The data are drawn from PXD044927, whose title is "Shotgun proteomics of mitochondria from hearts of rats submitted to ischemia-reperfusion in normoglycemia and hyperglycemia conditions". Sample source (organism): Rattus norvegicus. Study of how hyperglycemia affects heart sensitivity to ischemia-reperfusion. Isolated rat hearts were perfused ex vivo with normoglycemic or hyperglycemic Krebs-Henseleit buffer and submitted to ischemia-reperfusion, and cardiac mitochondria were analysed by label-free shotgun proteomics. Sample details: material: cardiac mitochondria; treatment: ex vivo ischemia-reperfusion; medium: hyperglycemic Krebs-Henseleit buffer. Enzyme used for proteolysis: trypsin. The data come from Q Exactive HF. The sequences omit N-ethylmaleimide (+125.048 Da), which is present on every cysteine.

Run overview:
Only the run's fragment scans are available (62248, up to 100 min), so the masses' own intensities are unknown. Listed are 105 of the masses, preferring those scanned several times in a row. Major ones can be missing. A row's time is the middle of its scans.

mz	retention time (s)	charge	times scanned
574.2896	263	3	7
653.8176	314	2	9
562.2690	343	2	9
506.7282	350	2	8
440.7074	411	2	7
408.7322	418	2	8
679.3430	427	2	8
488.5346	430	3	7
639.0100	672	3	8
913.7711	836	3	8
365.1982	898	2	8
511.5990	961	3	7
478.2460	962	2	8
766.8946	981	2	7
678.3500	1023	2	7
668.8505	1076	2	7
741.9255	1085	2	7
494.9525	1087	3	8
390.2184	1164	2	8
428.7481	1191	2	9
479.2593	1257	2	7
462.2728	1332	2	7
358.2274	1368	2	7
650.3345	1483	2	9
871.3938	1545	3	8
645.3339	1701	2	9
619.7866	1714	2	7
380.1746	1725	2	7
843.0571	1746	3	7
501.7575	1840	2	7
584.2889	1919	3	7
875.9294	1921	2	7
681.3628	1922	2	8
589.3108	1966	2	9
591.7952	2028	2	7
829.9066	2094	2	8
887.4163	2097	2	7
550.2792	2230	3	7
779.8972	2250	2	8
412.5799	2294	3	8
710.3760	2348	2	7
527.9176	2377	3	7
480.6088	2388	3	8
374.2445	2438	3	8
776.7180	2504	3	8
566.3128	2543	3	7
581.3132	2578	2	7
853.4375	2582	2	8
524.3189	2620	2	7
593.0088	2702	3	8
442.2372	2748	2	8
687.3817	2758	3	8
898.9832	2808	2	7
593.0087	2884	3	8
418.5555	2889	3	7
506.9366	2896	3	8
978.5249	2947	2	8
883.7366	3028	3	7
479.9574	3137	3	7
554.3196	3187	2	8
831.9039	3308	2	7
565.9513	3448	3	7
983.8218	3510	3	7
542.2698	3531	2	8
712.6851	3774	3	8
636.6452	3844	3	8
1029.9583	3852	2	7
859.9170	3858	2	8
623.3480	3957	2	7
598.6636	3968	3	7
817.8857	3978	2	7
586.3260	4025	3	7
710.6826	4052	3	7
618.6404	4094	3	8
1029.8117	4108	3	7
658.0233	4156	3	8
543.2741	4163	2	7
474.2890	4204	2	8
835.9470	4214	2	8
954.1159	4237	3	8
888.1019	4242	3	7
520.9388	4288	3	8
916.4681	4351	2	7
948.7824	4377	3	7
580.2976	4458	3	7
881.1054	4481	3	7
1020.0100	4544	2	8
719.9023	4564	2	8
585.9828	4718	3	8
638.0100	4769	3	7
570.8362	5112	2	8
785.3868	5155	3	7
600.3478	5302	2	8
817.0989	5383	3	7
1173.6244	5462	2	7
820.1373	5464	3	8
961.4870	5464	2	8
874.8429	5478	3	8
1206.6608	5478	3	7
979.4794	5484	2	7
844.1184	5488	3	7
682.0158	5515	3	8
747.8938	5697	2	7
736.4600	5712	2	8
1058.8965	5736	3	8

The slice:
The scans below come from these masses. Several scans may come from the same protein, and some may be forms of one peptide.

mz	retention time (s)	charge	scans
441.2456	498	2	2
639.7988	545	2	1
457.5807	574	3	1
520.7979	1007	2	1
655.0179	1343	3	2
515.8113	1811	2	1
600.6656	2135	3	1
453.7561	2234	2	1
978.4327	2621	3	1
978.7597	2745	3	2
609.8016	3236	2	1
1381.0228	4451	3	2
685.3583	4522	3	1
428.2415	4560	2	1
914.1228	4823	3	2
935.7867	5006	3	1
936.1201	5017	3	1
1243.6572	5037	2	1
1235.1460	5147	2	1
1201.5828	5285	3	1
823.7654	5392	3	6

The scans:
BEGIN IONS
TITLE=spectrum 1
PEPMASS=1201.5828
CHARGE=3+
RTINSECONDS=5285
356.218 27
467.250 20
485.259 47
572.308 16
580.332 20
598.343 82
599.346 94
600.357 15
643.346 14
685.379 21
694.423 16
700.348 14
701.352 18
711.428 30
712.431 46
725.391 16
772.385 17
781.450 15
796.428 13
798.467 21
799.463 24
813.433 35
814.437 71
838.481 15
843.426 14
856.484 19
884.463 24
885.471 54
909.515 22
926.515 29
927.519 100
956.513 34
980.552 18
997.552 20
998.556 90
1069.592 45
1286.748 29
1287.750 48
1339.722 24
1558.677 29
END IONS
Matches:
* SDLRPGSTIEAVLPIMSQFPEIETCVECSAK isolated at M+2, probability 55%
* GSRNWIGCVEASLCLEHFGGPQGRLYHLPR, probability 15%
More than one peptide fits the precursor and some of the fragments.
Source protein: Mitochondrial Rho GTPase 2 (Rhot2, Q7TSA0), if the peptide is right
Labelled peaks under the best match: 884.46 [b17^2], 1339.72 [b13], 1558.68 [y12]

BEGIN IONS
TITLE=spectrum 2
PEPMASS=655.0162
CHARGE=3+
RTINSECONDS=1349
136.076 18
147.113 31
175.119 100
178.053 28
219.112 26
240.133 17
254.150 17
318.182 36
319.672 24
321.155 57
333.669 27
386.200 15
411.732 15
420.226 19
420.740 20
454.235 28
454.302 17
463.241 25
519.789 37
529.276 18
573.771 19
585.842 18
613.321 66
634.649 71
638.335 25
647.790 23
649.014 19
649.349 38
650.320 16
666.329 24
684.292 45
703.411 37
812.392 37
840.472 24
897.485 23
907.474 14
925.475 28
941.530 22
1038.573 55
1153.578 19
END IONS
Matches:
* DRDAPEKLPTHTINTVR, probability 90%
Source protein: Mitochondrial Rho GTPase 2 (Rhot2, Q7TSA0)
Labelled peaks: 175.12 [y1], 411.73 [y7-H2O^2], 420.74 [y7^2], 454.24 [b8-H2O^2], 463.24 [b8^2], 519.79 [y9^2], 649.01 [parent-H2O^3], 649.35 [parent-NH3^3], 684.29 [b6], 703.41 [y6], 812.39 [b7], 840.47 [y7], 897.49 [a8], 907.47 [b8-H2O], 925.48 [b8], 1038.57 [y9]

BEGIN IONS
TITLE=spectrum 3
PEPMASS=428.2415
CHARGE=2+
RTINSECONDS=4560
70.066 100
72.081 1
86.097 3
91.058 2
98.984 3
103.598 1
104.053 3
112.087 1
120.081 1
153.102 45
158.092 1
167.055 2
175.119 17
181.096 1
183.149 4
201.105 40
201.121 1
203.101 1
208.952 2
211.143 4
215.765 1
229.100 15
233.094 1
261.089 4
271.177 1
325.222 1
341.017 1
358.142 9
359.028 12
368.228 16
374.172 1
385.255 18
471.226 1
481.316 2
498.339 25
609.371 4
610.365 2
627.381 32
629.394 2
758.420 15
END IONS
Matches:
* [Acetyl]-MPSLPLR, probability 90%
Source protein: RCG48946 (rCG_48946, A6IGV8)
Labelled peaks: 70.07 [imm. P], 86.10 [imm. L/I], 104.05 [imm. M], 112.09 [imm. R-NH3], 158.09 [y1-NH3], 175.12 [y1], 183.15 [internal-LP-CO], 201.12 [internal-SL], 211.14 [internal-LP], 271.18 [y2-NH3], 358.14 [b3], 368.23 [y3-NH3], 385.26 [y3], 471.23 [b4], 481.32 [y4-NH3], 498.34 [y4]

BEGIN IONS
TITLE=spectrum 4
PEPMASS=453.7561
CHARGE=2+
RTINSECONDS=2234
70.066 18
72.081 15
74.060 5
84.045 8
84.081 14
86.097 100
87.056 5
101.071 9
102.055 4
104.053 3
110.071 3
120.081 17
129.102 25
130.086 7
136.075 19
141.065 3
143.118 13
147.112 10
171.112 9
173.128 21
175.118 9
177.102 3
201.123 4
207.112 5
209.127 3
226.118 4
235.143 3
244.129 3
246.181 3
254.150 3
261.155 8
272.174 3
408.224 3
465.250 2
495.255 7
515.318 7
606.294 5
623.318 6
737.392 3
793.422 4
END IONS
Matches:
* LGIQSFNK, probability 99%
Source protein: CD34 antigen (Predicted) (Cd34, A0A0G2K983)
Labelled peaks: 84.05 [imm. Q-NH3], 84.08 [imm. K-NH3], 86.10 [imm. L/I], 87.06 [imm. N], 101.07 [imm. Q], 120.08 [imm. F], 129.10 [y1-H2O], 130.09 [y1-NH3], 143.12 [a2], 147.11 [y1], 171.11 [b2], 244.13 [y2-NH3], 261.16 [y2], 408.22 [y3], 495.26 [y4], 606.29 [y5-NH3], 623.32 [y5], 793.42 [y7]

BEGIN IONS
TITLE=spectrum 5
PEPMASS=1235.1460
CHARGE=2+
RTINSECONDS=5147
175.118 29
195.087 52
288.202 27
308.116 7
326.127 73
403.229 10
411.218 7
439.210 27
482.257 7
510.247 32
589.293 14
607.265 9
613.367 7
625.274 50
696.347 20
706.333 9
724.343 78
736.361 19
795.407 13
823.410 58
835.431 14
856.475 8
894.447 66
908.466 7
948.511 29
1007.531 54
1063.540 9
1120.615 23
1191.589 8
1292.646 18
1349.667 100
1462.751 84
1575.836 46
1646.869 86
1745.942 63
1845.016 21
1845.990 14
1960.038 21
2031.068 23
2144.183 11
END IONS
Matches:
* GHMLADVVAIIGTQDIVFGEIDR, probability 99%
Source protein: NADH dehydrogenase [ubiquinone] iron-sulfur protein 2, mitochondrial (Ndufs2, Q641Y2)
Labelled peaks: 175.12 [y1], 195.09 [b2], 308.12 [b3-H2O], 326.13 [b3], 403.23 [y3], 411.22 [a4], 439.21 [b4], 482.26 [a5], 510.25 [b5], 589.29 [y5], 607.27 [b6-H2O], 625.27 [b6], 696.35 [a7], 706.33 [b7-H2O], 724.34 [b7], 736.36 [y6], 823.41 [b8], 835.43 [y7], 894.45 [b9], 948.51 [y8], 1007.53 [b10], 1063.54 [y9], 1120.62 [b11], 1191.59 [y10], 1292.65 [y11], 1349.67 [y12], 1462.75 [y13], 1575.84 [y14], 1646.87 [y15], 1745.94 [y16], 1845.02 [y17], 1960.04 [y18], 2031.07 [y19]

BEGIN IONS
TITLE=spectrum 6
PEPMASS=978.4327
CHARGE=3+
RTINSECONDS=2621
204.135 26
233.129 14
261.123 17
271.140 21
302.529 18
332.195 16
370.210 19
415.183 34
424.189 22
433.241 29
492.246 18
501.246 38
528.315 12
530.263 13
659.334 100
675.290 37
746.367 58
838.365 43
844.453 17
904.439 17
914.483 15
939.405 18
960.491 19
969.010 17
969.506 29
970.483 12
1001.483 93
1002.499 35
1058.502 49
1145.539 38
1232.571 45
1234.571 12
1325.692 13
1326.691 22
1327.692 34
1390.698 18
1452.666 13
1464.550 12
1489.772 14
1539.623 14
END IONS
Matches:
* LGEDPYYTENGGGQGYSSGPGTSPETQGK, probability 99%
Source protein: CD34 antigen (Predicted) (Cd34, A0A0G2K983)
Labelled peaks: 204.14 [y2], 233.13 [internal-PY-CO], 261.12 [internal-PY], 332.20 [y3], 415.18 [b4], 424.19 [internal-PYY], 433.24 [y4], 492.25 [y10-H2O^2], 501.25 [y10^2], 659.33 [y6], 675.29 [b6], 746.37 [y7], 838.37 [b7], 904.44 [y9], 939.41 [b8], 1001.48 [y10], 1058.50 [y11], 1145.54 [y12], 1232.57 [y13], 1452.67 [y15]

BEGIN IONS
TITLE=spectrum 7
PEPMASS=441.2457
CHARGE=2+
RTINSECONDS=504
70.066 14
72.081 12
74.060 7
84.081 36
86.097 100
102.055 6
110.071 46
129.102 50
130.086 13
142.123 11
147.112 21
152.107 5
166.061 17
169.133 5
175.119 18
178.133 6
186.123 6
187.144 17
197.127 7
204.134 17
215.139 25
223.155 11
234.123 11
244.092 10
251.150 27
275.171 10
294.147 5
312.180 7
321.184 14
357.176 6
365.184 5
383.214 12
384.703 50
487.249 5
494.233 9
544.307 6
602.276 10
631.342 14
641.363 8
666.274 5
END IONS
Matches:
* LHDQLAGK, probability 99%
Source protein: Phosphatidylethanolamine-binding protein 1 (Pebp1, P31044)
Labelled peaks: 84.08 [imm. K-NH3], 86.10 [imm. L/I], 110.07 [imm. H], 129.10 [y1-H2O], 130.09 [y1-NH3], 147.11 [y1], 186.12 [y2-H2O], 204.13 [y2], 223.16 [a2], 244.09 [internal-DQ], 251.15 [b2], 275.17 [y3], 357.18 [internal-DQL], 384.70 [y7^2], 494.23 [b4], 631.34 [y6]

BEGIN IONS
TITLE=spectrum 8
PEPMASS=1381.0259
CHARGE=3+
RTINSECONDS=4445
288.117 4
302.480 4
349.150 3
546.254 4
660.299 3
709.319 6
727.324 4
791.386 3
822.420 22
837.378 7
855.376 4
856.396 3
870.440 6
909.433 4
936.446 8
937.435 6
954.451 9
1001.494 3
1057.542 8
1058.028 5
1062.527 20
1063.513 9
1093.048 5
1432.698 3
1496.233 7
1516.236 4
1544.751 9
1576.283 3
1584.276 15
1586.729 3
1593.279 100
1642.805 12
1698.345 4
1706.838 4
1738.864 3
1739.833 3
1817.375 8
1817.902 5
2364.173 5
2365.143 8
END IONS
Matches:
* LYTEGYQVPPGATYTAIEAPKGEFGVYLVSDGSSRPYR isolated at M+2, probability 60%
Source protein: NADH dehydrogenase [ubiquinone] iron-sulfur protein 2, mitochondrial (Ndufs2, Q641Y2), if the peptide is right
Labelled peaks: 288.12 [internal-TEG], 349.15 [internal-GYQ], 546.25 [b5-H2O], 709.32 [b6-H2O], 727.32 [b6], 822.42 [y7], 837.38 [b7-H2O], 855.38 [b7], 936.45 [b8-H2O], 937.44 [y8], 954.45 [b8], 1057.54 [y19^2], 1093.05 [y20^2], 1496.23 [y28^2], 1544.75 [y29^2], 1584.28 [y30-H2O^2], 1593.28 [y30^2], 1642.81 [y31^2], 1698.35 [y32-NH3^2], 1706.84 [y32^2]

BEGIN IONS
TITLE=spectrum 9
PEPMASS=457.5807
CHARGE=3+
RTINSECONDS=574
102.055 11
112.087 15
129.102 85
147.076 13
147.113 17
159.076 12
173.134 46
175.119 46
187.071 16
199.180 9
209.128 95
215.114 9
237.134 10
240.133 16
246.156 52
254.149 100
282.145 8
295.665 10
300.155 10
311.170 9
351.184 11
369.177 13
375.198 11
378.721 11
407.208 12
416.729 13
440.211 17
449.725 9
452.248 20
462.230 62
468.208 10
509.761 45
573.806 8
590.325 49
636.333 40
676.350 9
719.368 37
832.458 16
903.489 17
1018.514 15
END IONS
Matches: no peptide assigned

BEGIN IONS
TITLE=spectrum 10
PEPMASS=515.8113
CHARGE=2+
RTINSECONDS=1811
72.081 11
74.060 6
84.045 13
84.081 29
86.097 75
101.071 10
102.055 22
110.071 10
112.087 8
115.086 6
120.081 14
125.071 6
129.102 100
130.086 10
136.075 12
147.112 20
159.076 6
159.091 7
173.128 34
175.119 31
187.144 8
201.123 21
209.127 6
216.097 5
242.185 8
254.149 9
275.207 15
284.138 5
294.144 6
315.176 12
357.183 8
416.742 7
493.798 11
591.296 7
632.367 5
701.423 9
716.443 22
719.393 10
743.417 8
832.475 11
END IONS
Matches:
* TGRPIAFIR, probability 99%
Source protein: SRA stem-loop-interacting RNA-binding protein, mitochondrial (Slirp, D4A4W6)
Labelled peaks: 74.06 [a1], 86.10 [imm. L/I], 112.09 [imm. R-NH3], 120.08 [imm. F], 159.08 [b2], 175.12 [y1], 315.18 [b3], 716.44 [y6], 743.42 [b7]

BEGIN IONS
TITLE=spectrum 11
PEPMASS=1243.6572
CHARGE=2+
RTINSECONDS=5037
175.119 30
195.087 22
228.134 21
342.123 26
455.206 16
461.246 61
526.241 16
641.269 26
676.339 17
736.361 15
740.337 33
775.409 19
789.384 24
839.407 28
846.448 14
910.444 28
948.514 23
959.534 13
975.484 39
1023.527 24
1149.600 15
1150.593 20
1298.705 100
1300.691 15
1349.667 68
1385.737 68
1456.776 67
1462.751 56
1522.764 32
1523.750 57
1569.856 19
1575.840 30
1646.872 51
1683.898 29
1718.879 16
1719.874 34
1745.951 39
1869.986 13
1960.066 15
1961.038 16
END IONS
Matches:
* GHM[Oxidation]LADVVAIIGTQDIVFGEIDR isolated at M+1, probability 90%
Source protein: NADH dehydrogenase [ubiquinone] iron-sulfur protein 2, mitochondrial (Ndufs2, Q641Y2)
Labelled peaks: 175.12 [y1], 195.09 [b2], 342.12 [b3], 455.21 [b4], 526.24 [b5], 641.27 [b6], 676.34 [b7-CH4SO], 736.36 [y6], 740.34 [b7], 775.41 [b8-CH4SO], 839.41 [b8], 846.45 [b9-CH4SO], 910.44 [b9], 948.51 [y8], 959.53 [b10-CH4SO], 1023.53 [b10], 1349.67 [y12], 1462.75 [y13], 1575.84 [y14], 1646.87 [y15], 1745.95 [y16]

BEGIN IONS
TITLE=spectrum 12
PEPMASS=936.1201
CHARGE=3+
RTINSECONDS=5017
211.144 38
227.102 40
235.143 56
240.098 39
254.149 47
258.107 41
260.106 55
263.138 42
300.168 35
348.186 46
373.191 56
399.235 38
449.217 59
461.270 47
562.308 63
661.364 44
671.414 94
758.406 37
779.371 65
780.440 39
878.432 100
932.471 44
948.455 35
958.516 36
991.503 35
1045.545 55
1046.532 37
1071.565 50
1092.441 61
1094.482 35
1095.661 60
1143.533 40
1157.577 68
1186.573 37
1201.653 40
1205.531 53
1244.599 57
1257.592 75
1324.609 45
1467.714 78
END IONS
Matches:
* YVWLVYEQEQPLNCDEPILSNK isolated at M+1, probability 85%
Source protein: Phosphatidylethanolamine-binding protein 1 (Pebp1, P31044)
Labelled peaks: 235.14 [a2], 263.14 [b2], 348.19 [y3], 399.24 [internal-VWL], 449.22 [b3], 461.27 [y4], 562.31 [b4], 661.36 [b5], 671.41 [y6], 1143.53 [y9], 1257.59 [y10], 1467.71 [y12]

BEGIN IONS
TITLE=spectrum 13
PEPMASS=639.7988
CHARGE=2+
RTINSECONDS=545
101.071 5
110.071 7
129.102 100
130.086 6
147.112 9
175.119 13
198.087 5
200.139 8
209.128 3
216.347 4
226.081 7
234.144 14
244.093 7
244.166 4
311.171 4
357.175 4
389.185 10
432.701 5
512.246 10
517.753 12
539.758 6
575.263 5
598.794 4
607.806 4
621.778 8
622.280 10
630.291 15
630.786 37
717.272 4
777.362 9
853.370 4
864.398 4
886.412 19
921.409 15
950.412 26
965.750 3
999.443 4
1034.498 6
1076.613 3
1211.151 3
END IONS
Matches:
* QDLGSHQSYSR isolated at M+1, probability 99%
Source protein: CD34 antigen (Predicted) (Cd34, A0A0G2K983)
Labelled peaks: 101.07 [a1], 110.07 [imm. H], 175.12 [y1], 226.08 [b2-H2O], 244.09 [b2], 357.18 [b3], 389.19 [y6^2], 432.70 [y7^2], 512.25 [y4], 517.75 [y9^2], 575.26 [y10^2], 630.29 [parent-H2O^2], 630.79 [parent-NH3^2], 777.36 [y6], 853.37 [b8], 864.40 [y7], 921.41 [y8], 1034.50 [y9]

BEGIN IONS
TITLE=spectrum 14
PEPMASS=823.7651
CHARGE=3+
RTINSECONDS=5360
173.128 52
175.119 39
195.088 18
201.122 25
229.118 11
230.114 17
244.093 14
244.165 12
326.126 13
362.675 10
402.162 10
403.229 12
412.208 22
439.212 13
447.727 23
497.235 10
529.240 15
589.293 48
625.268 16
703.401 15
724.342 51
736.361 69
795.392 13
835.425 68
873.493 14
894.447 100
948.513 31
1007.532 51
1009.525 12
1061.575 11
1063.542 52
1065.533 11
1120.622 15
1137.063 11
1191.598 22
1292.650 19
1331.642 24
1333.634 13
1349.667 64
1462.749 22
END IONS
Same neutral mass as scan 5, at another charge, but 4 min later. The peaks in common include scan 5's y6, y7, y8, y9, y10, y11, y12 and y13.
Matches:
* GHMLADVVAIIGTQDIVFGEIDR, probability 99%
Source protein: NADH dehydrogenase [ubiquinone] iron-sulfur protein 2, mitochondrial (Ndufs2, Q641Y2)
Labelled peaks: 175.12 [y1], 195.09 [b2], 201.12 [internal-DI-CO], 229.12 [internal-DI], 230.11 [internal-TQ], 244.09 [internal-QD], 326.13 [b3], 362.68 [b7^2], 402.16 [internal-GTQD], 403.23 [y3], 412.21 [b8^2], 439.21 [b4], 447.73 [b9^2], 589.29 [y5], 625.27 [b6], 724.34 [b7], 736.36 [y6], 835.43 [y7], 894.45 [b9], 948.51 [y8], 1007.53 [b10], 1063.54 [y9], 1120.62 [b11], 1191.60 [y10], 1292.65 [y11], 1331.64 [y12-H2O], 1349.67 [y12], 1462.75 [y13]

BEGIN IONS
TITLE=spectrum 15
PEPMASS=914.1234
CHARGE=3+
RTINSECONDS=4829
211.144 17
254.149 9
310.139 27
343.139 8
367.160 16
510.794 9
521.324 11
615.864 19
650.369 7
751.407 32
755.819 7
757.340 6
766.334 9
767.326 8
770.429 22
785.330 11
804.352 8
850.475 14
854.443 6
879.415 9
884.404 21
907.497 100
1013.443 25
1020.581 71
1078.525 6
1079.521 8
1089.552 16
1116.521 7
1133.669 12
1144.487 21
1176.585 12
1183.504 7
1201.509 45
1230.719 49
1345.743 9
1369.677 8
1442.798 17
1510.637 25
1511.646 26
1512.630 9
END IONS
Matches: no reliable match

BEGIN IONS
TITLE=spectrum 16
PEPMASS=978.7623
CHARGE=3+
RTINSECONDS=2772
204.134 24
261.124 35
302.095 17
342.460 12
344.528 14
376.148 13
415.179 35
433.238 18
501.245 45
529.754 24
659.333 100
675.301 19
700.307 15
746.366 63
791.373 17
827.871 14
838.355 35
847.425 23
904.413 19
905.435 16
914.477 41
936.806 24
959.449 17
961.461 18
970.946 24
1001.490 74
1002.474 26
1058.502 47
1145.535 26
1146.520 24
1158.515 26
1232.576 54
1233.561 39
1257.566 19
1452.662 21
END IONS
Matches:
* LGEDPYYTENGGGQGYSSGPGTSPETQGK isolated at M+1, probability 65%
* LGEDPYYTEN[Deamidated]GGGQGYSSGPGTSPETQGK, probability 25%
Either deamidation, or the instrument picked a heavier isotope.
Source protein: CD34 antigen (Predicted) (Cd34, A0A0G2K983)
Labelled peaks under the best match: 204.13 [y2], 261.12 [internal-PY], 302.10 [internal-GED], 376.15 [internal-DPY], 415.18 [b4], 433.24 [y4], 501.25 [y10^2], 529.75 [y11^2], 659.33 [y6], 675.30 [b6], 746.37 [y7], 838.36 [b7], 847.43 [y8], 1001.49 [y10], 1058.50 [y11], 1145.54 [y12], 1232.58 [y13], 1452.66 [y15]

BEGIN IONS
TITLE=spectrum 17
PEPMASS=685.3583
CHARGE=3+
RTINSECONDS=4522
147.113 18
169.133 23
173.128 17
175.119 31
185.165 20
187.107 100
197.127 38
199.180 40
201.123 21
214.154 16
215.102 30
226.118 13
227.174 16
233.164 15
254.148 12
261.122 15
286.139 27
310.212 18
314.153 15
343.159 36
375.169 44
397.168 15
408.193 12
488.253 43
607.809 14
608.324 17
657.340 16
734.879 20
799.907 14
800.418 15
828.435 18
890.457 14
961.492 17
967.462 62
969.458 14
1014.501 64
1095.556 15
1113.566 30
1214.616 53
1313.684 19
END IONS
Matches:
* DVQIGDIVTVGECRPLSK, probability 99%
Source protein: Small ribosomal subunit protein uS17 (Rps11, P62282)
Labelled peaks: 147.11 [y1], 173.13 [internal-VT-CO], 187.11 [a2], 201.12 [internal-VT], 215.10 [b2], 286.14 [internal-IGD], 343.16 [b3], 607.81 [y10^2], 657.34 [y11^2], 799.91 [y14^2], 828.44 [y6], 961.49 [y17-NH3^2], 1014.50 [y8], 1095.56 [y9-H2O], 1113.57 [y9], 1214.62 [y10], 1313.68 [y11]

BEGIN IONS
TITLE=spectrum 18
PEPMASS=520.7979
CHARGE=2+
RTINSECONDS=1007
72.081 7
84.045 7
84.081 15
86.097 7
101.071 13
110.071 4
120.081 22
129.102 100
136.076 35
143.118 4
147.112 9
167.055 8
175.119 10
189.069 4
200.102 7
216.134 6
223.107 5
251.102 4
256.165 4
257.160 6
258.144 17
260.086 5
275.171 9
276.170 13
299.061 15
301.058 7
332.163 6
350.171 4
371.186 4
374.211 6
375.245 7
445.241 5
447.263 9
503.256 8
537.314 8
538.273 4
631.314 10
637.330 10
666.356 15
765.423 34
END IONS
Matches:
* FKVESFRK, probability 99%
Source protein: Phosphatidylethanolamine-binding protein 1 (Pebp1, P31044)
Labelled peaks: 72.08 [imm. V], 84.05 [imm. E-H2O], 84.08 [imm. K-NH3], 120.08 [imm. F], 129.10 [y1-H2O], 147.11 [y1], 276.17 [b2], 374.21 [y6-H2O^2], 447.26 [y7^2], 537.31 [y4], 666.36 [y5], 765.42 [y6]

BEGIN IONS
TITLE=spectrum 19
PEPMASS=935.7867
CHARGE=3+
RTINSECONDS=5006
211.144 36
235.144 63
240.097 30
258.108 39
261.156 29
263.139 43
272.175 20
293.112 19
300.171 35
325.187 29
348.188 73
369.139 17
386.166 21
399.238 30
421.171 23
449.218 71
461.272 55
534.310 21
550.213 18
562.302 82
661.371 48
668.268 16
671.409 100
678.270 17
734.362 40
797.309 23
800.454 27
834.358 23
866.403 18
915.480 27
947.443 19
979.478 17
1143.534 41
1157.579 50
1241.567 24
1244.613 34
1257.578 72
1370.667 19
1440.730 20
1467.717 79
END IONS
Matches:
* YVWLVYEQEQPLNCDEPILSNK, probability 99%
Source protein: Phosphatidylethanolamine-binding protein 1 (Pebp1, P31044)
Labelled peaks: 211.14 [internal-PL], 235.14 [a2], 240.10 [internal-EQ-H2O], 258.11 [internal-EQ], 261.16 [y2], 263.14 [b2], 272.18 [internal-WL-CO], 293.11 [internal-YE], 300.17 [internal-WL], 325.19 [internal-PLN], 348.19 [y3], 386.17 [internal-QEQ], 399.24 [internal-VWL], 421.17 [internal-YEQ], 449.22 [b3], 461.27 [y4], 534.31 [a4], 550.21 [internal-YEQE], 562.30 [b4], 661.37 [b5], 668.27 [internal-PLNCD], 671.41 [y6], 734.36 [y12^2], 797.31 [internal-PLNCDE], 800.45 [y7], 915.48 [y8], 1143.53 [y9], 1257.58 [y10], 1370.67 [y11], 1467.72 [y12]

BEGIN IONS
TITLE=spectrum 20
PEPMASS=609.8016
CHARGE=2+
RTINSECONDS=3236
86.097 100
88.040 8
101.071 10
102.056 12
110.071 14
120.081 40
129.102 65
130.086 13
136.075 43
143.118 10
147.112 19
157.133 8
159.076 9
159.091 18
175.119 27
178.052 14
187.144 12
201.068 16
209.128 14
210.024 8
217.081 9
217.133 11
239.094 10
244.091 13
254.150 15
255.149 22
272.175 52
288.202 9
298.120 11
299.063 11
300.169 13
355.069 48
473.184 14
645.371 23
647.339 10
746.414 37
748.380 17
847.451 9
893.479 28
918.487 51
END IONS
Matches:
* CPFTGNVSIR, probability 99%
Source protein: Small ribosomal subunit protein uS17 (Rps11, P62282)
Labelled peaks: 86.10 [imm. L/I], 120.08 [imm. F], 175.12 [y1], 201.07 [a1], 288.20 [y2], 298.12 [a2], 473.18 [b3], 645.37 [y6], 746.41 [y7], 893.48 [y8]
Likely also present: WIAVTTEEIR, 2+, precursor 609.33. Ions: 300.17 [b2], 647.34 [y5], 748.38 [y6], 847.45 [y7], 918.49 [y8]

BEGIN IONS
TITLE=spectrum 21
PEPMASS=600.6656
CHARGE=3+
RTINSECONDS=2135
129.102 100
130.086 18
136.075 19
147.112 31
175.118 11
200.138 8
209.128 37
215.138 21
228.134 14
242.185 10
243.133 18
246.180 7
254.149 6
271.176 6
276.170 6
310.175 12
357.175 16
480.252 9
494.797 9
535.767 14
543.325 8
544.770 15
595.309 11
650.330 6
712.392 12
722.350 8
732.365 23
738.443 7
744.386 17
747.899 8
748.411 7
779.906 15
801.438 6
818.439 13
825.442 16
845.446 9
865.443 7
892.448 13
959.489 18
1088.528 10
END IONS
Matches:
* IKAPGFAHLAGLDKM[Oxidation]SK, probability 90%
Source protein: NADH dehydrogenase [ubiquinone] iron-sulfur protein 2, mitochondrial (Ndufs2, Q641Y2)
Labelled peaks: 129.10 [y1-H2O], 130.09 [y1-NH3], 147.11 [y1], 242.19 [b2], 712.39 [y14-CH4SO^2], 744.39 [y14^2], 779.91 [y15^2], 818.44 [b16-H2O^2], 865.44 [y8]

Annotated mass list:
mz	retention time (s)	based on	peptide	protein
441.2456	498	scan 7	LHDQLAGK	Pebp1
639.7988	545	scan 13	QDLGSHQSYSR isolated at M+1	Cd34
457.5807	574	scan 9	unknown	-
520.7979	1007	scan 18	FKVESFRK	Pebp1
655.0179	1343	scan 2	DRDAPEKLPTHTINTVR	Rhot2
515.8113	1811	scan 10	TGRPIAFIR	Slirp
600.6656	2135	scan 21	IKAPGFAHLAGLDKM[Oxidation]SK	Ndufs2
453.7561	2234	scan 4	LGIQSFNK	Cd34
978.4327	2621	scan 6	LGEDPYYTENGGGQGYSSGPGTSPETQGK	Cd34
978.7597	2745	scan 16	LGEDPYYTENGGGQGYSSGPGTSPETQGK isolated at M+1 (uncertain)	Cd34
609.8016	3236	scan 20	CPFTGNVSIR	Rps11
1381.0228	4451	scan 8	LYTEGYQVPPGATYTAIEAPKGEFGVYLVSDGSSRPYR isolated at M+2 (uncertain)	Ndufs2, if the peptide is right
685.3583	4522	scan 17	DVQIGDIVTVGECRPLSK	Rps11
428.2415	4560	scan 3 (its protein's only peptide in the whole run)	[Acetyl]-MPSLPLR	RCG48946 (A6IGV8) (rests on one peptide)
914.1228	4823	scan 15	unknown	-
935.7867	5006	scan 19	YVWLVYEQEQPLNCDEPILSNK	Pebp1
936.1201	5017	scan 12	YVWLVYEQEQPLNCDEPILSNK isolated at M+1	Pebp1
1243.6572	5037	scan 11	GHM[Oxidation]LADVVAIIGTQDIVFGEIDR isolated at M+1	Ndufs2
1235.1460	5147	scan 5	GHMLADVVAIIGTQDIVFGEIDR	Ndufs2
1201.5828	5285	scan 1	SDLRPGSTIEAVLPIMSQFPEIETCVECSAK isolated at M+2 (uncertain)	Rhot2, if the peptide is right
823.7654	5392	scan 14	GHMLADVVAIIGTQDIVFGEIDR	Ndufs2

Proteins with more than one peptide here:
- Scans 4, 6, 13 and 16: 3 peptides of CD34 antigen (Predicted) (Cd34, A0A0G2K983). These scans cover residues 271-289 and 325-353 of its 386 residues.
- Scans 5, 11, 14 and 21: 2 peptides of NADH dehydrogenase [ubiquinone] iron-sulfur protein 2, mitochondrial (Ndufs2, Q641Y2). These scans cover residues 424-463 of its 463 residues. Scan 8 may belong here too.
- Scans 7, 12, 18 and 19: 3 peptides of Phosphatidylethanolamine-binding protein 1 (Pebp1, P31044). These scans cover residues 120-141, 149-156 and 180-187 of its 187 residues.
- Scans 17 and 20: 2 peptides of Small ribosomal subunit protein uS17 (Rps11, P62282). These scans cover residues 60-69 and 119-136 of its 158 residues.